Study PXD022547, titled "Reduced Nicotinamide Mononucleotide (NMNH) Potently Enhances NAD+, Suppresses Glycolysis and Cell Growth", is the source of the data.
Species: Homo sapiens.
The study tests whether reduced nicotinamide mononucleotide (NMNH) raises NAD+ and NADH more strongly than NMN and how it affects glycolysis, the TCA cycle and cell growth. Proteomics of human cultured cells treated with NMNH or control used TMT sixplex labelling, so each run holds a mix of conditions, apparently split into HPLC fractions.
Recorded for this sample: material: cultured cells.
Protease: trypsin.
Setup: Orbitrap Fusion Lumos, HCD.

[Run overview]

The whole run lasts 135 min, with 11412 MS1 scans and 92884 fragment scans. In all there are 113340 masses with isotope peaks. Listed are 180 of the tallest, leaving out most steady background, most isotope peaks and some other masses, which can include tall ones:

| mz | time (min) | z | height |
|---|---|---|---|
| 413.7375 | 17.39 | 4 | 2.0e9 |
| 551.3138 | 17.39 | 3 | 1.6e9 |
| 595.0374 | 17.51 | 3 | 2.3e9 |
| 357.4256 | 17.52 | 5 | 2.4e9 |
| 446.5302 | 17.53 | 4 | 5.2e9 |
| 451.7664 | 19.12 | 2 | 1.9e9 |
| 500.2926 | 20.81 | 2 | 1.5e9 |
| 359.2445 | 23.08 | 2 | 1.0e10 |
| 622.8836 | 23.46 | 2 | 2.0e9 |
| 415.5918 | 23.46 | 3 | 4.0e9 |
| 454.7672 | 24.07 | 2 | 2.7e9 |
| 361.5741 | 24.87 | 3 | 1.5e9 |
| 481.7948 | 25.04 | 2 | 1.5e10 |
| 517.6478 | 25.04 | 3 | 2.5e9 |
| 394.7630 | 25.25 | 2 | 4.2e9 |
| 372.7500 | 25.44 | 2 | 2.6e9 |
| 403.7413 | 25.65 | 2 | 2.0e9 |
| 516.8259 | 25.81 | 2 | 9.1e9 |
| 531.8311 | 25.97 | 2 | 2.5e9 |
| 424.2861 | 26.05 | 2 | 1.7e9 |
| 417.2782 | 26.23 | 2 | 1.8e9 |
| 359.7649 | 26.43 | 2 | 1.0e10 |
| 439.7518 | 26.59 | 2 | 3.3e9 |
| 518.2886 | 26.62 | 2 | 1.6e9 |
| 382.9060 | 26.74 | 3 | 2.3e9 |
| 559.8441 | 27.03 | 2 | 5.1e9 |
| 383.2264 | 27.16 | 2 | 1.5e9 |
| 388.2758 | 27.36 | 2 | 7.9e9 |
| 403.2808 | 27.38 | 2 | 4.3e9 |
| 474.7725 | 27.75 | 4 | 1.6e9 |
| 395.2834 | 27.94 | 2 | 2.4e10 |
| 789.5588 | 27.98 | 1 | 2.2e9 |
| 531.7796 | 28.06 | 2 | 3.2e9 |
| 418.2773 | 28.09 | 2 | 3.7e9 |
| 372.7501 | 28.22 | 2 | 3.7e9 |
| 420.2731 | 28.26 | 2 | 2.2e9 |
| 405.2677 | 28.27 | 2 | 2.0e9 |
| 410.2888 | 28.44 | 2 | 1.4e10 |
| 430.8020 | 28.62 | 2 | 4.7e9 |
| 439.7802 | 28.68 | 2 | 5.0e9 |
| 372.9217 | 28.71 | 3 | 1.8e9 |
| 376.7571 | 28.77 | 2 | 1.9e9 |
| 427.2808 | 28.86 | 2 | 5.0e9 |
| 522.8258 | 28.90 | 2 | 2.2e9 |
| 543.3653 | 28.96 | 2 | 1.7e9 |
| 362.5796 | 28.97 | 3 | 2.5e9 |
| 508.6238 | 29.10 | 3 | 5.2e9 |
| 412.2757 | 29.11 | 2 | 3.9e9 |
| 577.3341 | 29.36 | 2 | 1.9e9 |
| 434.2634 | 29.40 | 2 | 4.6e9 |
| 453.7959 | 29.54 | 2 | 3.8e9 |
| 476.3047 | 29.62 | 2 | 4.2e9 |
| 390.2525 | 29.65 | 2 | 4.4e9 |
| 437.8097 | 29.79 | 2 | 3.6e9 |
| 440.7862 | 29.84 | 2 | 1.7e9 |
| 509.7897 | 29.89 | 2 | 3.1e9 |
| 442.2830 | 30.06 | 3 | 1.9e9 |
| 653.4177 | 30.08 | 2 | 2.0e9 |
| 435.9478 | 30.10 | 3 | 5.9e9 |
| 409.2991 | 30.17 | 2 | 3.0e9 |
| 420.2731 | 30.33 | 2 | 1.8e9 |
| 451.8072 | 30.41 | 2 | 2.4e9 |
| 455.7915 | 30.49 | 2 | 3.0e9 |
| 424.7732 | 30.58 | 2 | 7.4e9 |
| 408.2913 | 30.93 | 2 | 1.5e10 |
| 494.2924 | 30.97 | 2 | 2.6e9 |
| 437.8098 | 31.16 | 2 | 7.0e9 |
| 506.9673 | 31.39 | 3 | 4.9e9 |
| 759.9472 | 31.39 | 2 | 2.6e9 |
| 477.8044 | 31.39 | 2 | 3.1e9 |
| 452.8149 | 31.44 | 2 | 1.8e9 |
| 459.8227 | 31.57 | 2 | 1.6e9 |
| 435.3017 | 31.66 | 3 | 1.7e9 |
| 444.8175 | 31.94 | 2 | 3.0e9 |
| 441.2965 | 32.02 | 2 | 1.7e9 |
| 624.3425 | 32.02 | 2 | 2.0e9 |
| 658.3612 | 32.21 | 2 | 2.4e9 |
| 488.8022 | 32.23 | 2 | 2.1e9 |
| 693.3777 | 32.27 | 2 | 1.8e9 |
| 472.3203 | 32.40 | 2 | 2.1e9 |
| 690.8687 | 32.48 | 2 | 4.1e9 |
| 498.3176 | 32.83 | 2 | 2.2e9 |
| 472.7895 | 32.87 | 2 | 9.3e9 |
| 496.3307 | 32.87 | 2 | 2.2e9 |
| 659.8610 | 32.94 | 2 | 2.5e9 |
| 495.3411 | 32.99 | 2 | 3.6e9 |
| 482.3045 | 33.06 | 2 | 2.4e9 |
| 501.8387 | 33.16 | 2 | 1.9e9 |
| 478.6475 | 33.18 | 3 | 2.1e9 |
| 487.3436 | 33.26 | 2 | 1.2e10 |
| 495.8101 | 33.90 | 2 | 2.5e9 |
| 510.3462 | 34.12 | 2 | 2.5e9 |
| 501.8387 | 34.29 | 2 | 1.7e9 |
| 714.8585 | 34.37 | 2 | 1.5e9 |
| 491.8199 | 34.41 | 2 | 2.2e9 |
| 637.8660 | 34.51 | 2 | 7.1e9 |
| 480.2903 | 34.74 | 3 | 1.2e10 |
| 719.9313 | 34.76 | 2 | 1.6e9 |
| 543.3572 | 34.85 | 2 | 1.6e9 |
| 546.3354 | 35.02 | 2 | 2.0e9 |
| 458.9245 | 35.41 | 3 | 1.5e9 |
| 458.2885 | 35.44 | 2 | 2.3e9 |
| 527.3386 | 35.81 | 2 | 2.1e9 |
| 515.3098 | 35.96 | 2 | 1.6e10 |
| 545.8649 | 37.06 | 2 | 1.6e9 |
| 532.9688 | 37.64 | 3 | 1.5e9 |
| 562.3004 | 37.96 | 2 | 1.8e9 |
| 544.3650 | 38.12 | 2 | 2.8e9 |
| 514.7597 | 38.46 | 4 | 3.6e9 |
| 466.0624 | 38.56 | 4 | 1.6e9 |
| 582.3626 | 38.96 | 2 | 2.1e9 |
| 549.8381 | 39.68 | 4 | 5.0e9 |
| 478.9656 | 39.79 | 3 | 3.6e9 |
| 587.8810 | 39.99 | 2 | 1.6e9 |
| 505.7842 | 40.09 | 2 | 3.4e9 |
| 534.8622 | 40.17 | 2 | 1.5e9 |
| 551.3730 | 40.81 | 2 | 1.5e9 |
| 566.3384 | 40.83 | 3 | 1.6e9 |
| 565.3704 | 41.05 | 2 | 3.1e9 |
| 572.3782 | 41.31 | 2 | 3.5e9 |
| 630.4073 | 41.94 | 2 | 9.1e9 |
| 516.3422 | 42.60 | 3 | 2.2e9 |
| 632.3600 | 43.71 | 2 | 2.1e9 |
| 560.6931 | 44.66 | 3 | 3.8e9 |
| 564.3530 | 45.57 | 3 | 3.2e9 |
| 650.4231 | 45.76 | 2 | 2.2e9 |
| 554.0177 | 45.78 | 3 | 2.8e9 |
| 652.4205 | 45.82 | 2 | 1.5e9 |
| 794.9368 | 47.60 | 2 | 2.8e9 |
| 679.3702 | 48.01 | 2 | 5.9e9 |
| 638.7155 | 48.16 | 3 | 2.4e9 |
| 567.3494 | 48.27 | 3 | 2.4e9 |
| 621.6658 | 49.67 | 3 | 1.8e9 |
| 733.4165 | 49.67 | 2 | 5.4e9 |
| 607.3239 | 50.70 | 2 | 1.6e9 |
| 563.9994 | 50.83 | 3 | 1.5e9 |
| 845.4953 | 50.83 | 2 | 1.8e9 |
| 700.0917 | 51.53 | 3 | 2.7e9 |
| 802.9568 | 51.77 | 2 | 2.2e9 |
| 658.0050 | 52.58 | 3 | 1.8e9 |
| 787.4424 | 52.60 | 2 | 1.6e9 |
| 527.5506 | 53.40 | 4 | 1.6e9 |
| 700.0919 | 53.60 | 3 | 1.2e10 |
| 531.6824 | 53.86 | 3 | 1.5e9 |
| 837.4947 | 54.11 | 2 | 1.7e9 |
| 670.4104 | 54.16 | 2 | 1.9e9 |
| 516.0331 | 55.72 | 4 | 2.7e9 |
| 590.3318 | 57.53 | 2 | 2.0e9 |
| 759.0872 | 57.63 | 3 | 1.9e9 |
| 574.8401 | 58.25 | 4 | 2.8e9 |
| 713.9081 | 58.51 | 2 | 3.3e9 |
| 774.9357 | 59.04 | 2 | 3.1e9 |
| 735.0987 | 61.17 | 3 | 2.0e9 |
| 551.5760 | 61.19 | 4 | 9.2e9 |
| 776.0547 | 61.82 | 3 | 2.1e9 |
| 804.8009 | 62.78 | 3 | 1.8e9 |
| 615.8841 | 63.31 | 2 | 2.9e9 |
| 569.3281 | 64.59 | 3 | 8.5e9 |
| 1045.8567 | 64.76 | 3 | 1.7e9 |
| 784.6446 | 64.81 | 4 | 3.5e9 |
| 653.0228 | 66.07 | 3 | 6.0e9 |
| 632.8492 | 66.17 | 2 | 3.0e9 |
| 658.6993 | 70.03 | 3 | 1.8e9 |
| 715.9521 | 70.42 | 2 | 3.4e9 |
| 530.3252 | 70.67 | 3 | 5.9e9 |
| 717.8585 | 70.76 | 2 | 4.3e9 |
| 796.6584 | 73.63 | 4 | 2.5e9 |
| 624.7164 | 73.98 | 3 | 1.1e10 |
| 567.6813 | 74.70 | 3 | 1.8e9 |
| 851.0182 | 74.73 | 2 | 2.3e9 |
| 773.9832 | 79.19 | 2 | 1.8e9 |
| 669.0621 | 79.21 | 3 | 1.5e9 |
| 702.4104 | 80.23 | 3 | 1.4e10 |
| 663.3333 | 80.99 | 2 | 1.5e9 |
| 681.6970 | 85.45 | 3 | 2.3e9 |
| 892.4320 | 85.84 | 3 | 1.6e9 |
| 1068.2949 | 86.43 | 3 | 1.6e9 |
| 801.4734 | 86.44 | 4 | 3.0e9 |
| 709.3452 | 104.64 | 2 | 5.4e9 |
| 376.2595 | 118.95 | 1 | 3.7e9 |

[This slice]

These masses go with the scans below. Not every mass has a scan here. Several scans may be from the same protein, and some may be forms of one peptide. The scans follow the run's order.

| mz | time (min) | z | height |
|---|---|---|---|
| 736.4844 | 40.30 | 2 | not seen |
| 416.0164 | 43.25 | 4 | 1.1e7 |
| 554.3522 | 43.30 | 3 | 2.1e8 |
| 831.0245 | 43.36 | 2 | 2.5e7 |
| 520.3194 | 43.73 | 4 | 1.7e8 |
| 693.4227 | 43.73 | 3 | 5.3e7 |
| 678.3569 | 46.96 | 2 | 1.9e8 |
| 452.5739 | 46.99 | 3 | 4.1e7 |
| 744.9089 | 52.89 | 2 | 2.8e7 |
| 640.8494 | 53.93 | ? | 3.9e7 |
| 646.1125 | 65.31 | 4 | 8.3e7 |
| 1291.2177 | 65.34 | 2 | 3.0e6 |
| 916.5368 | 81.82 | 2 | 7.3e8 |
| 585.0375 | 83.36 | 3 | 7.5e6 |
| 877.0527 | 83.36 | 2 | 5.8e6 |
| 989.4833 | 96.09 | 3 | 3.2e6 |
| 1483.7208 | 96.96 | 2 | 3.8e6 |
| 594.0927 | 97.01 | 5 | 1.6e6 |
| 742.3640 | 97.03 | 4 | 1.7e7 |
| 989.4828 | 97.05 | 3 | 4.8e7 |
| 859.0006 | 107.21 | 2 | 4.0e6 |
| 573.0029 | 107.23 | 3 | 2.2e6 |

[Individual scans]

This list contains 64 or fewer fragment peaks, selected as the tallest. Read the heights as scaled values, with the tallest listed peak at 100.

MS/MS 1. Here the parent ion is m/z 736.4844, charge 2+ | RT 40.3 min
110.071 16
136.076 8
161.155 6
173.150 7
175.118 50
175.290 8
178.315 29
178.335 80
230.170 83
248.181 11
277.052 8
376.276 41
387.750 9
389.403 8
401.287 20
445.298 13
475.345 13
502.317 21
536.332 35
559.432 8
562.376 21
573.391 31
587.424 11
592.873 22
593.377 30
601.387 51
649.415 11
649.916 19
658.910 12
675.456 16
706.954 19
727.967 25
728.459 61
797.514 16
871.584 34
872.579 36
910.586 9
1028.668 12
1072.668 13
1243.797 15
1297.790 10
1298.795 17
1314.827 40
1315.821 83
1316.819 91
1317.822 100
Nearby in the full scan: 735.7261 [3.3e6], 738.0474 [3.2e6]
Matches: {"SK(+229.16)GVPVISVK(+229.16)": "secure"}
From: Scaffold attachment factor B1 (SAFB, Q15424)
What each peak is: y1 = 376.28 | y2 = 475.35 | y3 = 562.38 | y4 = 675.46 | y6 = 871.58 | b2 = 445.30 | b3 = 502.32 | b4 = 601.39 | b6 = 797.51 | b7 = 910.59 | a4 = 573.39 | p-17(2+) = 727.97 | tag ion = 230.17

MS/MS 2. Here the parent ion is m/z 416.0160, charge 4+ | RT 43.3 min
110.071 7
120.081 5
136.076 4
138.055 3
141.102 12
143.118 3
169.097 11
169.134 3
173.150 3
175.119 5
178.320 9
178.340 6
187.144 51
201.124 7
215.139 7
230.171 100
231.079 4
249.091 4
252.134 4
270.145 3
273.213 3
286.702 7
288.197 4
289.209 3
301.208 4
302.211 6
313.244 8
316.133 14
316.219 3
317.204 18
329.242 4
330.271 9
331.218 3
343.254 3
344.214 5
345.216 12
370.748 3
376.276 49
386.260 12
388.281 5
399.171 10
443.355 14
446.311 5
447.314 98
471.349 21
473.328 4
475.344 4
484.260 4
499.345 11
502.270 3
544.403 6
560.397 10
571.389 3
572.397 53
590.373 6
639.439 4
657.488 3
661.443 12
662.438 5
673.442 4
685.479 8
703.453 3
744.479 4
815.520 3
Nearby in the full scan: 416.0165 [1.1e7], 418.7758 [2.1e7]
Matches: {"TLK(+229.16)IPAM(+15.99)TIAK(+229.16)": "probable"}
From: 60 kDa heat shock protein, mitochondrial (HSPD1, P10809)
What each peak is: y1 = 376.28 | y2 = 447.31 | y3 = 560.40 | y4 = 661.44 | b2 = 215.14 | b3 = 572.40 | b3(2+) = 286.70 | b4 = 685.48 | y5-64 = 744.48 | y6-64 = 815.52 | a2 = 187.14 | a3 = 544.40 | a4 = 657.49 | internal PA-28 = 141.10 | internal PA = 169.10 | internal M(+15.99)T-18 = 231.08 | internal M(+15.99)T = 249.09 | internal PAM(+15.99) = 316.13 | internal LK(+229.16)-28 = 443.36 | internal LK(+229.16) = 471.35 | internal K(+229.16)IPA = 639.44 | tag ion = 230.17

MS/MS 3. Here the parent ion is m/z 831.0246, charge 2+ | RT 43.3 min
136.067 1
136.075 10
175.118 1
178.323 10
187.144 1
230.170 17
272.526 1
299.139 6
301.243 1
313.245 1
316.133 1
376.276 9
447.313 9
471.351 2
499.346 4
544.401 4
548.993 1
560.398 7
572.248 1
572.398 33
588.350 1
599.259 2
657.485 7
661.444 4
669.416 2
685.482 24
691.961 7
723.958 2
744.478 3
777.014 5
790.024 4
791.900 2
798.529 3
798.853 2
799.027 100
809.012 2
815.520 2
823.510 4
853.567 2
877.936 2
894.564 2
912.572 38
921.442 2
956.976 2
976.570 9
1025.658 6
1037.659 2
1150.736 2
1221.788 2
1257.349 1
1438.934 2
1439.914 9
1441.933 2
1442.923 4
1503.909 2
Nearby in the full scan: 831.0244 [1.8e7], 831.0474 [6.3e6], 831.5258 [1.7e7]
The same neutral mass as scan 2, at another charge and at about the same time. The peaks in common include that scan's b3, b4, y1, y2, y3 and y4.
Matches: {"TLK(+229.16)IPAM(+15.99)TIAK(+229.16)": "secure"}
From: 60 kDa heat shock protein, mitochondrial (HSPD1, P10809)
What each peak is: y1 = 376.28 | y2 = 447.31 | y3 = 560.40 | y4 = 661.44 | y7 = 976.57 | y9(2+) = 723.96 | b3 = 572.40 | b4 = 685.48 | b6 = 853.57 | y5-64 = 744.48 | y6-64 = 815.52 | y7-64 = 912.57 | y8-64 = 1025.66 | y9-64(2+) = 691.96 | b8-64 = 1037.66 | b9-64 = 1150.74 | a2 = 187.14 | a3 = 544.40 | a4 = 657.49 | p-64(2+) = 799.03 | internal PAM(+15.99) = 316.13 | tag ion = 230.17

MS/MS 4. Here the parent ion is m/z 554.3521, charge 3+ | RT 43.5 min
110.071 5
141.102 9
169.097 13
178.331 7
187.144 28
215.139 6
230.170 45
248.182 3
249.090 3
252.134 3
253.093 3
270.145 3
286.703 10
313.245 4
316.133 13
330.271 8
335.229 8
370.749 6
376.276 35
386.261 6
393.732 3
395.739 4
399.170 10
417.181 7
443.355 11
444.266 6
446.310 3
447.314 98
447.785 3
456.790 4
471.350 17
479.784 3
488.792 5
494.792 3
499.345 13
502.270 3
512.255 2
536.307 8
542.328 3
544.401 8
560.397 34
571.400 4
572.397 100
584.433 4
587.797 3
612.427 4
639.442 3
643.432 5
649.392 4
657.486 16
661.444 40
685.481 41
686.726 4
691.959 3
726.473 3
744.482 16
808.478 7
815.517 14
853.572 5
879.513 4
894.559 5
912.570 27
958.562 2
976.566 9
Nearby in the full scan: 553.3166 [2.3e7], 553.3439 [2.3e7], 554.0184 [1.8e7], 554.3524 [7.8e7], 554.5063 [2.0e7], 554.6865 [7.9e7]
The same neutral mass as scan 3, at another charge and at about the same time. Recurring here: that scan's b3, b4, b6, y1, y2, y3, y4 and y7.
Matches: {"TLK(+229.16)IPAM(+15.99)TIAK(+229.16)": "secure"}
From: 60 kDa heat shock protein, mitochondrial (HSPD1, P10809)
What each peak is: y1 = 376.28 | y2 = 447.31 | y3 = 560.40 | y4 = 661.44 | y5 = 808.48 | y6 = 879.51 | y7 = 976.57 | y7(2+) = 488.79 | b2 = 215.14 | b3 = 572.40 | b3(2+) = 286.70 | b4 = 685.48 | b6 = 853.57 | y4-18 = 643.43 | y5-64 = 744.48 | y5-18(2+) = 395.74 | y6-64 = 815.52 | y7-64 = 912.57 | y7-18 = 958.56 | y7-64(2+) = 456.79 | y7-18(2+) = 479.78 | b8-18(2+) = 542.33 | a2 = 187.14 | a3 = 544.40 | a4 = 657.49 | internal PA-28 = 141.10 | internal PA = 169.10 | internal M(+15.99)T = 249.09 | internal PAM(+15.99) = 316.13 | internal PAM(+15.99)T = 417.18 | internal LK(+229.16)-28 = 443.36 | internal LK(+229.16) = 471.35 | internal LK(+229.16)I = 584.43 | internal K(+229.16)IPA = 639.44 | tag ion = 230.17

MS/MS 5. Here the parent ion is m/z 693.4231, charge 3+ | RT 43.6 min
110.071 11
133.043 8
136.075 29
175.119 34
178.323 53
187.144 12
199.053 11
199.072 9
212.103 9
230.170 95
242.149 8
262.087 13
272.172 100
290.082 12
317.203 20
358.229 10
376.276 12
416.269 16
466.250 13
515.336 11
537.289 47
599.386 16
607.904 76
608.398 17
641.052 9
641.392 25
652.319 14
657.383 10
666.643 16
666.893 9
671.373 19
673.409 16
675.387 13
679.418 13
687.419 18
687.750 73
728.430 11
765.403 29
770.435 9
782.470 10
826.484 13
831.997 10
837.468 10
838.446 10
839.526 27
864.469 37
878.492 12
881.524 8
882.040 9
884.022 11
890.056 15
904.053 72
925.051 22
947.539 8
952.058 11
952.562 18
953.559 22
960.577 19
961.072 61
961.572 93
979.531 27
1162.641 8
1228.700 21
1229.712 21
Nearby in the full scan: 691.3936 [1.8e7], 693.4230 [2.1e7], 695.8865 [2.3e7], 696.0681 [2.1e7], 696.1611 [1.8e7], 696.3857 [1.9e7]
Matches: {"(+229.16)-SVVSFDK(+229.16)VK(+229.16)EPR": "secure"}
From: Scaffold attachment factor B1 (SAFB, Q15424)
What each peak is: y1 = 175.12 | y2 = 272.17 | y6(2+) = 607.90 | y9(2+) = 782.47 | y10(2+) = 832.00 | y11(2+) = 881.52 | b1 = 317.20 | b2 = 416.27 | b3 = 515.34 | b6 = 864.47 | b9(2+) = 839.53 | b10(2+) = 904.05 | b11(2+) = 952.56 | y6-17(2+) = 599.39 | p-18(3+) = 687.42 | p-17(3+) = 687.75 | tag ion = 230.17

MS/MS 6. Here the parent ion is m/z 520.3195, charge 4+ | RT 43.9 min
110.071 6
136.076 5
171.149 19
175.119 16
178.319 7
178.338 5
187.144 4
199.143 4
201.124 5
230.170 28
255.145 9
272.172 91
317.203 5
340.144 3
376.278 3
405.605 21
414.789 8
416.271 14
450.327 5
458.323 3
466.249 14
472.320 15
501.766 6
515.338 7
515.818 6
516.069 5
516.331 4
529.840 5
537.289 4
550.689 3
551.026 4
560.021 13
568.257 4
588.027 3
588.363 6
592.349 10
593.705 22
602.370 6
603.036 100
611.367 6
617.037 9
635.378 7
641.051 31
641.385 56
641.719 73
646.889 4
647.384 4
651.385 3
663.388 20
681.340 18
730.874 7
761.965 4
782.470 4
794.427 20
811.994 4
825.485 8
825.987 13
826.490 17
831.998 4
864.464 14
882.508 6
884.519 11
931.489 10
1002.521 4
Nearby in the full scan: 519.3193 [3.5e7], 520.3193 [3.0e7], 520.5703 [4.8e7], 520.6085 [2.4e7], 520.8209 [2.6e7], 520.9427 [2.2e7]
The same neutral mass as scan 5, at another charge and at about the same time. Recurring here: that scan's b1, b2, b3, b6, y1, y2, y9(2+) and y10(2+).
Matches: {"(+229.16)-SVVSFDK(+229.16)VK(+229.16)EPR": "secure"}
From: Scaffold attachment factor B1 (SAFB, Q15424)
What each peak is: y1 = 175.12 | y2 = 272.17 | y6(3+) = 405.61 | y9(2+) = 782.47 | y10(2+) = 832.00 | y11(3+) = 588.03 | b1 = 317.20 | b2 = 416.27 | b3 = 515.34 | b4 = 602.37 | b6 = 864.46 | b7(2+) = 611.37 | b9(3+) = 560.02 | b10(3+) = 603.04 | y2-17 = 255.15 | p-18(4+) = 515.82 | p-17(4+) = 516.07 | tag ion = 230.17 | y11(3+) 13C = 588.36

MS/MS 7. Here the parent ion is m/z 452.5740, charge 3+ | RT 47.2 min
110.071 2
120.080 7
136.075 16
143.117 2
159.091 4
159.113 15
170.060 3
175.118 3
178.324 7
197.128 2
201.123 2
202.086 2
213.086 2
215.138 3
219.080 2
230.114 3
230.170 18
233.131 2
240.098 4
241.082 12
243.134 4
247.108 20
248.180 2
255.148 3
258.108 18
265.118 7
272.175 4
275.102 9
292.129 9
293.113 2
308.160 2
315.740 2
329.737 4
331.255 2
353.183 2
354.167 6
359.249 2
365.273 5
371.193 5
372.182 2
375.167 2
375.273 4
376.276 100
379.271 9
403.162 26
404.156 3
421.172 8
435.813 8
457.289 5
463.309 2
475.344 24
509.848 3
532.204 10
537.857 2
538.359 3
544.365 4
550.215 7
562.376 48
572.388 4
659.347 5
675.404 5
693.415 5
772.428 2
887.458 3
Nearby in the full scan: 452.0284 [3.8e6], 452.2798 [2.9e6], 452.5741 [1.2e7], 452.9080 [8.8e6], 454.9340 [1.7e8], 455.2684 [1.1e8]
Matches: {"EYQELMSVK(+229.16)": "secure"}
From: Keratin, type II cytoskeletal 7 (KRT7, P08729) (or a close relative)
What each peak is: y1 = 376.28 | y2 = 475.34 | y3 = 562.38 | y4 = 693.42 | b2 = 293.11 | b3 = 421.17 | b4 = 550.22 | y1-17 = 359.25 | y3-18 = 544.37 | y4-18 = 675.40 | b2-18 = 275.10 | b3-18 = 403.16 | b4-18 = 532.20 | a2 = 265.12 | internal EL-28 = 215.14 | internal MS = 219.08 | internal QE-28 = 230.11 | internal QE-18 = 240.10 | internal EL = 243.13 | internal QE = 258.11 | internal YQ = 292.13 | internal QEL-18 = 353.18 | internal QEL = 371.19 | immonium Y = 136.08 | tag ion = 230.17

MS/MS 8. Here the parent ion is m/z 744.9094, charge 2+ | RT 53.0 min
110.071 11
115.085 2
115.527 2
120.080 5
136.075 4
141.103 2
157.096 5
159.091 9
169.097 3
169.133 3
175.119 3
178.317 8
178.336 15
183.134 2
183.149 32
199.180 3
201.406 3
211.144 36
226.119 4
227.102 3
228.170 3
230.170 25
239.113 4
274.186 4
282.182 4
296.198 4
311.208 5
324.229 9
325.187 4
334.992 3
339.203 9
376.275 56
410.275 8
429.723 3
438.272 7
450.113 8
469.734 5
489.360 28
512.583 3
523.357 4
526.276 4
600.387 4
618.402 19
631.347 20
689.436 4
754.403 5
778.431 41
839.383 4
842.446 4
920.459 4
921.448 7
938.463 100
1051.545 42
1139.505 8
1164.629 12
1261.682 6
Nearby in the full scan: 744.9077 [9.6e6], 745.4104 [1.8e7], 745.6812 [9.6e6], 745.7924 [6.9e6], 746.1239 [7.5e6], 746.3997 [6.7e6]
Matches: {"VGAPLIC(+57.02)C(+57.02)EIK(+229.16)": "secure"}
From: Long-chain-fatty-acid--CoA ligase 4 (ACSL4, O60488)
What each peak is: y1 = 376.28 | y2 = 489.36 | y3 = 618.40 | y4 = 778.43 | y5 = 938.46 | y5(2+) = 469.73 | y6 = 1051.55 | y6(2+) = 526.28 | y7 = 1164.63 | y8 = 1261.68 | y8(2+) = 631.35 | b2 = 157.10 | b4 = 325.19 | b5 = 438.27 | y3-18 = 600.39 | y5-18 = 920.46 | a5 = 410.28 | internal AP-28 = 141.10 | internal AP = 169.10 | internal PL-28 = 183.15 | internal PL = 211.14 | internal GAP = 226.12 | internal APL = 282.18 | internal PLI = 324.23 | internal GAPL = 339.20 | internal C(+57.02)C(+57.02)E = 450.11 | tag ion = 230.17

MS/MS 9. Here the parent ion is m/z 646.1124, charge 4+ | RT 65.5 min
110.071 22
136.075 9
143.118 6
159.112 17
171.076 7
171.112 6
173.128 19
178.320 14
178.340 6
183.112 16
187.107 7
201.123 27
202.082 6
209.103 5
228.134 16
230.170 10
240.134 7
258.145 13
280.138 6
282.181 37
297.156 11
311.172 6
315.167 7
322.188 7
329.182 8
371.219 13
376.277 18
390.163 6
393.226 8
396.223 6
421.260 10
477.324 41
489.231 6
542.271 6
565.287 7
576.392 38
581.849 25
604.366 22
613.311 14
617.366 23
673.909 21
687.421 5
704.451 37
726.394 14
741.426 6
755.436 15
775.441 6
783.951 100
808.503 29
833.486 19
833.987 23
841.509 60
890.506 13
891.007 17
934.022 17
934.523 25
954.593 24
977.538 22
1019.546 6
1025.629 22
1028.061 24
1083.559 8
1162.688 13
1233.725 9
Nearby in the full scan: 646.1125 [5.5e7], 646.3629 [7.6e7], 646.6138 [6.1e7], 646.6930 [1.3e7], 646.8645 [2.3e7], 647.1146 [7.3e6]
Matches: {"ISVAGVTSSNVGYLAHAIHQVTK(+229.16)": "secure"}
From: Aspartate aminotransferase, mitochondrial (GOT2, P00505)
What each peak is: y1 = 376.28 | y2 = 477.32 | y3 = 576.39 | y4 = 704.45 | y5 = 841.51 | y5(2+) = 421.26 | y6 = 954.59 | y7 = 1025.63 | y8 = 1162.69 | y8(2+) = 581.85 | y9 = 1233.73 | y9(2+) = 617.37 | y10(2+) = 673.91 | y11(2+) = 755.44 | y12(2+) = 783.95 | y13(2+) = 833.49 | y14(2+) = 890.51 | y15(2+) = 934.02 | y16(2+) = 977.54 | y17(2+) = 1028.06 | b2 = 201.12 | y4-17 = 687.42 | y12-17(2+) = 775.44 | y17-17(2+) = 1019.55 | b2-18 = 183.11 | b3-18 = 282.18 | a2 = 173.13 | internal VA-28 = 143.12 | internal SV-28 = 159.11 | internal VA = 171.11 | internal SV = 187.11 | internal SN = 202.08 | internal AH = 209.10 | internal QV = 228.13 | internal SVA-18 = 240.13 | internal SVA = 258.15 | internal AHA = 280.14 | internal QVT-18 = 311.17 | internal SVAG = 315.17 | internal LAH = 322.19 | internal QVT = 329.18 | internal TSSN = 390.16 | internal LAHA = 393.23 | immonium H = 110.07 | immonium Y = 136.08 | tag ion = 230.17 | y13(2+) 13C = 833.99 | y14(2+) 13C = 891.01 | y15(2+) 13C = 934.52

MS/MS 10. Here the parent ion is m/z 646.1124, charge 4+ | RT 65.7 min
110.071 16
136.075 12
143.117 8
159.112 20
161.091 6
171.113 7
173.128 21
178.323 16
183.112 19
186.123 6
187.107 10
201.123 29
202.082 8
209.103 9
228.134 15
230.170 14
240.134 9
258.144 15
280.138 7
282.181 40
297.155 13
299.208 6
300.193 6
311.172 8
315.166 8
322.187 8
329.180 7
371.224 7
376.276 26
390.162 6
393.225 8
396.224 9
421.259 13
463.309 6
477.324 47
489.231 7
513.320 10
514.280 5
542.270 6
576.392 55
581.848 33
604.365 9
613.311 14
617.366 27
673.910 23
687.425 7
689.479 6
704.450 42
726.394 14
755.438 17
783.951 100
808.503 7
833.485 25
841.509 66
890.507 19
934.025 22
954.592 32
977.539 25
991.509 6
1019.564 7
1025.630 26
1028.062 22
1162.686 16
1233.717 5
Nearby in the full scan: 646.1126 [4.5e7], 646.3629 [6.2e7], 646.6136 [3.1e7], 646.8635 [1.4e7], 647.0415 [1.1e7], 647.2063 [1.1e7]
Same precursor as scan 9 and at about the same time. The peaks in common include that scan's y10(2+), y11(2+), y12(2+), y13(2+), y14(2+), y15(2+), y16(2+) and y17(2+).
Matches: {"ISVAGVTSSNVGYLAHAIHQVTK(+229.16)": "secure"}
From: Aspartate aminotransferase, mitochondrial (GOT2, P00505)
What each peak is: y1 = 376.28 | y2 = 477.32 | y3 = 576.39 | y4 = 704.45 | y5 = 841.51 | y5(2+) = 421.26 | y6 = 954.59 | y7 = 1025.63 | y7(2+) = 513.32 | y8 = 1162.69 | y8(2+) = 581.85 | y9 = 1233.72 | y9(2+) = 617.37 | y10(2+) = 673.91 | y11(2+) = 755.44 | y12(2+) = 783.95 | y13(2+) = 833.49 | y14(2+) = 890.51 | y15(2+) = 934.03 | y16(2+) = 977.54 | y17(2+) = 1028.06 | b2 = 201.12 | b3 = 300.19 | y4-17 = 687.43 | b2-18 = 183.11 | b3-18 = 282.18 | a2 = 173.13 | internal VA-28 = 143.12 | internal SV-28 = 159.11 | internal VA = 171.11 | internal SV = 187.11 | internal SN = 202.08 | internal AH = 209.10 | internal QV = 228.13 | internal SVA-18 = 240.13 | internal SVA = 258.14 | internal AHA = 280.14 | internal QVT-18 = 311.17 | internal SVAG = 315.17 | internal LAH = 322.19 | internal QVT = 329.18 | internal TSSN = 390.16 | internal LAHA = 393.23 | immonium H = 110.07 | immonium Y = 136.08 | tag ion = 230.17

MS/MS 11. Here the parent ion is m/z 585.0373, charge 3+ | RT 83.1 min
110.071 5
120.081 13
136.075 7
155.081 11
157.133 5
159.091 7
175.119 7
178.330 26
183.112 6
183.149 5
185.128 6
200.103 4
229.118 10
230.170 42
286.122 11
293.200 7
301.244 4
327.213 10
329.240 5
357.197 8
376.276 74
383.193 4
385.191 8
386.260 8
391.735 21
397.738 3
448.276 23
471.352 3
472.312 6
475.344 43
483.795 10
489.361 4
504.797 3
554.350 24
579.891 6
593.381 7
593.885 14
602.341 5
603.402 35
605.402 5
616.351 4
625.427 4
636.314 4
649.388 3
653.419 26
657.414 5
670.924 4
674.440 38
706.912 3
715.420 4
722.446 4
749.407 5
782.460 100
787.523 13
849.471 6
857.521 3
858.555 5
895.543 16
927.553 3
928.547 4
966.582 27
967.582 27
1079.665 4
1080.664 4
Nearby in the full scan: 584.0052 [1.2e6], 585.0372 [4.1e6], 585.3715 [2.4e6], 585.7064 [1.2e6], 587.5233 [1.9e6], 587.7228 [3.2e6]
Matches: {"(+229.16)-VGPAVELALAQVK(+229.16)": "secure"}
From: Atrial natriuretic peptide receptor 1 (NPR1, P16066)
What each peak is: y1 = 376.28 | y2 = 475.34 | y3 = 603.40 | y4 = 674.44 | y5 = 787.52 | y6 = 858.56 | b1 = 329.24 | b2 = 386.26 | b4 = 554.35 | b5 = 653.42 | b6 = 782.46 | b7 = 895.54 | b8 = 966.58 | b9 = 1079.67 | y4-17 = 657.41 | a1 = 301.24 | a5 = 625.43 | internal GP = 155.08 | internal LA-28 = 157.13 | internal LA = 185.13 | internal AQ = 200.10 | internal VE = 229.12 | tag ion = 230.17 | b8 13C = 967.58 | b9 13C = 1080.66

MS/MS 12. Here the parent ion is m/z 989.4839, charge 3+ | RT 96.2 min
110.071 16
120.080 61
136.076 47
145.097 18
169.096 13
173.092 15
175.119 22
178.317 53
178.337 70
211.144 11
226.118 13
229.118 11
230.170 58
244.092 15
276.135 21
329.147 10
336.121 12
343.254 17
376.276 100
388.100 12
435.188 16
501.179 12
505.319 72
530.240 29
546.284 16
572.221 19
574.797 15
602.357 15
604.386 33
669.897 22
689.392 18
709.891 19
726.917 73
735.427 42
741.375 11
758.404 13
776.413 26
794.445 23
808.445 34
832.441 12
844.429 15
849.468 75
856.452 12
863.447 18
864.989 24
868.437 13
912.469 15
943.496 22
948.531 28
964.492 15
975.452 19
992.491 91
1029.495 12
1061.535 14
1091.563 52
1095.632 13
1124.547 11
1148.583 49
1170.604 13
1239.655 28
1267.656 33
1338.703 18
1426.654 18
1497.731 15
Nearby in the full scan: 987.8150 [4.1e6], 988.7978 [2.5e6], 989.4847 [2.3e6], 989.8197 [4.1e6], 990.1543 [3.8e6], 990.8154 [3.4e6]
Matches: {"(+229.16)-IMQSSSEVGYDAMAGDFVNMVEK(+229.16)": "secure"}
From: 60 kDa heat shock protein, mitochondrial (HSPD1, P10809)
What each peak is: y1 = 376.28 | y2 = 505.32 | y3 = 604.39 | y4 = 735.43 | y5 = 849.47 | y6 = 948.53 | y9 = 1267.66 | y10 = 1338.70 | b1 = 343.25 | b3 = 602.36 | b4 = 689.39 | b5 = 776.41 | b6 = 863.45 | b7 = 992.49 | b8 = 1091.56 | b9 = 1148.58 | b11 = 1426.65 | b12 = 1497.73 | y5-17 = 832.44 | b5-18 = 758.40 | b7-17 = 975.45 | a7 = 964.49 | internal EV = 229.12 | internal AGD = 244.09 | internal GYD = 336.12 | internal VGYD = 435.19 | immonium F = 120.08 | immonium Y = 136.08 | tag ion = 230.17

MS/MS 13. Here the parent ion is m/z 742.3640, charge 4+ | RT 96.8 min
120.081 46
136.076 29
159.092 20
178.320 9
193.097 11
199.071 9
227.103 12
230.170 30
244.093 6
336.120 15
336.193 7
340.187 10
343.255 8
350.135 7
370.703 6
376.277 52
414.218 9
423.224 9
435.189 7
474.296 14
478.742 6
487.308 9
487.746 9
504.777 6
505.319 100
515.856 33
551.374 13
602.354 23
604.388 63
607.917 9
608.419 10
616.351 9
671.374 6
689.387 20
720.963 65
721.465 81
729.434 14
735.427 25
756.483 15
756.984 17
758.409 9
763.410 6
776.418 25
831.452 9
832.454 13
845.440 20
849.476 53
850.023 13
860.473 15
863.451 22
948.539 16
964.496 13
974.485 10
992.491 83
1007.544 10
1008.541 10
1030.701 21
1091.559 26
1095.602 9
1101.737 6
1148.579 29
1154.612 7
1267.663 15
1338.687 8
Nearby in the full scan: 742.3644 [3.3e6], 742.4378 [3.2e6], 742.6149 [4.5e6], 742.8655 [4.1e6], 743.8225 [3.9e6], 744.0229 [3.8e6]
Same neutral mass as scan 12, in a different charge state. Recurring here: that scan's y1, y2, y3, y4, y5, y6, y9 and y10.
Matches: {"(+229.16)-IMQSSSEVGYDAMAGDFVNMVEK(+229.16)": "secure"}
From: 60 kDa heat shock protein, mitochondrial (HSPD1, P10809)
What each peak is: y1 = 376.28 | y2 = 505.32 | y3 = 604.39 | y4 = 735.43 | y5 = 849.48 | y6 = 948.54 | y7 = 1095.60 | y9 = 1267.66 | y10 = 1338.69 | b1 = 343.26 | b2 = 474.30 | b3 = 602.35 | b4 = 689.39 | b5 = 776.42 | b6 = 863.45 | b7 = 992.49 | b8 = 1091.56 | b9 = 1148.58 | y2-18 = 487.31 | b4-18 = 671.37 | b5-18 = 758.41 | b6-18 = 845.44 | b7-18 = 974.49 | a7 = 964.50 | internal AGD = 244.09 | internal GYD = 336.12 | internal YDA = 350.14 | internal VGYD = 435.19 | immonium F = 120.08 | immonium Y = 136.08 | tag ion = 230.17

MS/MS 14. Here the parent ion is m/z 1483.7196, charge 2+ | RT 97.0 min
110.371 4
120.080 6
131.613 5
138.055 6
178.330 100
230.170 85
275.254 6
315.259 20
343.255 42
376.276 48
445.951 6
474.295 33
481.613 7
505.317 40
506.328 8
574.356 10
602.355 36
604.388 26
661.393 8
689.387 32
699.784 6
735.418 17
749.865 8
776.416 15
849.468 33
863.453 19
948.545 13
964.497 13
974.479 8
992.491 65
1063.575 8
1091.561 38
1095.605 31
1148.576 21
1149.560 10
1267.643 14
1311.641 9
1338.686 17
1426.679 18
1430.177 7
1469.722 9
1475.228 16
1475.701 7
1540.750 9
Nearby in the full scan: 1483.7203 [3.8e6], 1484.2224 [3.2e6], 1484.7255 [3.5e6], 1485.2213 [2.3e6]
The same neutral mass as scan 13, at another charge and at about the same time. Shared peaks include scan 13's y2, y3, y4, y5, y6, y7, y9 and y10.
Matches: {"(+229.16)-IMQSSSEVGYDAMAGDFVNMVEK(+229.16)": "secure"}
From: 60 kDa heat shock protein, mitochondrial (HSPD1, P10809)
What each peak is: y1 = 376.28 | y2 = 505.32 | y3 = 604.39 | y4 = 735.42 | y5 = 849.47 | y6 = 948.55 | y7 = 1095.61 | y9 = 1267.64 | y10 = 1338.69 | y11 = 1469.72 | y12 = 1540.75 | b1 = 343.26 | b2 = 474.30 | b3 = 602.36 | b4 = 689.39 | b5 = 776.42 | b6 = 863.45 | b7 = 992.49 | b8 = 1091.56 | b9 = 1148.58 | b10 = 1311.64 | b11 = 1426.68 | b7-18 = 974.48 | a1 = 315.26 | a3 = 574.36 | a4 = 661.39 | a7 = 964.50 | p-17(2+) = 1475.23 | immonium F = 120.08 | tag ion = 230.17

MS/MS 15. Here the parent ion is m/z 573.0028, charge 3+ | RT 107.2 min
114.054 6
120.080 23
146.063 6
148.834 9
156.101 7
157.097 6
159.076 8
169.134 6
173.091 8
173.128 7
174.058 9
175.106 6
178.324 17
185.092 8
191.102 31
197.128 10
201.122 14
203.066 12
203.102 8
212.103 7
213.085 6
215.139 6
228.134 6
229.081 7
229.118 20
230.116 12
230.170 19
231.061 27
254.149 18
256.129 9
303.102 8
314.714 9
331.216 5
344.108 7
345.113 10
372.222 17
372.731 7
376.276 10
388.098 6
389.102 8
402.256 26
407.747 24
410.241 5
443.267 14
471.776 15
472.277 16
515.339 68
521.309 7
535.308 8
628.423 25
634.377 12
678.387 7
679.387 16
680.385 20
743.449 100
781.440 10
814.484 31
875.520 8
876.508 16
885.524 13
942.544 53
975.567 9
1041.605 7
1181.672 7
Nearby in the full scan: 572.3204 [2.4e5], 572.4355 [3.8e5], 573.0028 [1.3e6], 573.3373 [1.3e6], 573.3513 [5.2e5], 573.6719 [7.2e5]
Matches: {"(+229.16)-TALLDAAGVASLLTTA": "secure"}
From: 60 kDa heat shock protein, mitochondrial (HSPD1, P10809)
What each peak is: y2 = 191.10 | b1 = 331.22 | b2 = 402.26 | b3 = 515.34 | b4 = 628.42 | b5 = 743.45 | b6 = 814.48 | b7 = 885.52 | b8 = 942.54 | b9 = 1041.61 | y2-18 = 173.09 | b11-18 = 1181.67 | internal AGV = 228.13 | tag ion = 230.17

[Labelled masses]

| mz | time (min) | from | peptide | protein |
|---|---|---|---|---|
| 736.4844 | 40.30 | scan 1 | SK(+229.16)GVPVISVK(+229.16) | SAFB |
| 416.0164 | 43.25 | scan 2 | TLK(+229.16)IPAM(+15.99)TIAK(+229.16) | HSPD1 |
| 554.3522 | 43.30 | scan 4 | TLK(+229.16)IPAM(+15.99)TIAK(+229.16) | HSPD1 |
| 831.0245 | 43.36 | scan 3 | TLK(+229.16)IPAM(+15.99)TIAK(+229.16) | HSPD1 |
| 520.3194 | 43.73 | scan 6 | (+229.16)-SVVSFDK(+229.16)VK(+229.16)EPR | SAFB |
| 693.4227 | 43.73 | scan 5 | (+229.16)-SVVSFDK(+229.16)VK(+229.16)EPR | SAFB |
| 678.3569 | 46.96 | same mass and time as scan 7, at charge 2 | EYQELMSVK(+229.16) | KRT7 (or a close relative) |
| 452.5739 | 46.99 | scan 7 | EYQELMSVK(+229.16) | KRT7 (or a close relative) |
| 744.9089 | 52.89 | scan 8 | VGAPLIC(+57.02)C(+57.02)EIK(+229.16) | ACSL4 |
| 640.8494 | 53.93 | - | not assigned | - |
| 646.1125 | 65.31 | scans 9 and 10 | ISVAGVTSSNVGYLAHAIHQVTK(+229.16) | GOT2 |
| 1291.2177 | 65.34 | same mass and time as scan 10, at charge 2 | ISVAGVTSSNVGYLAHAIHQVTK(+229.16) | GOT2 |
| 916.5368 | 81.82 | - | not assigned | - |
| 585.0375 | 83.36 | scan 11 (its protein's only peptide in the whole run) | (+229.16)-VGPAVELALAQVK(+229.16) | NPR1 (rests on one peptide) |
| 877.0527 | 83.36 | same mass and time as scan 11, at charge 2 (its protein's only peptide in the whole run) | (+229.16)-VGPAVELALAQVK(+229.16) | NPR1 (rests on one peptide) |
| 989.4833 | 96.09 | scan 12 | (+229.16)-IMQSSSEVGYDAMAGDFVNMVEK(+229.16) | HSPD1 |
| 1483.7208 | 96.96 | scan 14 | (+229.16)-IMQSSSEVGYDAMAGDFVNMVEK(+229.16) | HSPD1 |
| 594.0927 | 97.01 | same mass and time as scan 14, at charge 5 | (+229.16)-IMQSSSEVGYDAMAGDFVNMVEK(+229.16) | HSPD1 |
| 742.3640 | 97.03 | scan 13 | (+229.16)-IMQSSSEVGYDAMAGDFVNMVEK(+229.16) | HSPD1 |
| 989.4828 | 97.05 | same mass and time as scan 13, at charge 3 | (+229.16)-IMQSSSEVGYDAMAGDFVNMVEK(+229.16) | HSPD1 |
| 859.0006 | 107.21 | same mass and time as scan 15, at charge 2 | (+229.16)-TALLDAAGVASLLTTA | HSPD1 |
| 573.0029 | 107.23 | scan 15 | (+229.16)-TALLDAAGVASLLTTA | HSPD1 |

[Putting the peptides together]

- Scans 1, 5 and 6: 2 peptides of Scaffold attachment factor B1 (SAFB, Q15424). These scans cover residues 569-578 and 601-612 of its 915 residues.
- Scans 2, 3, 4, 12, 13, 14 and 15: 3 peptides of 60 kDa heat shock protein, mitochondrial (HSPD1, P10809). These scans cover residues 471-481, 494-516 and 527-542 of its 573 residues.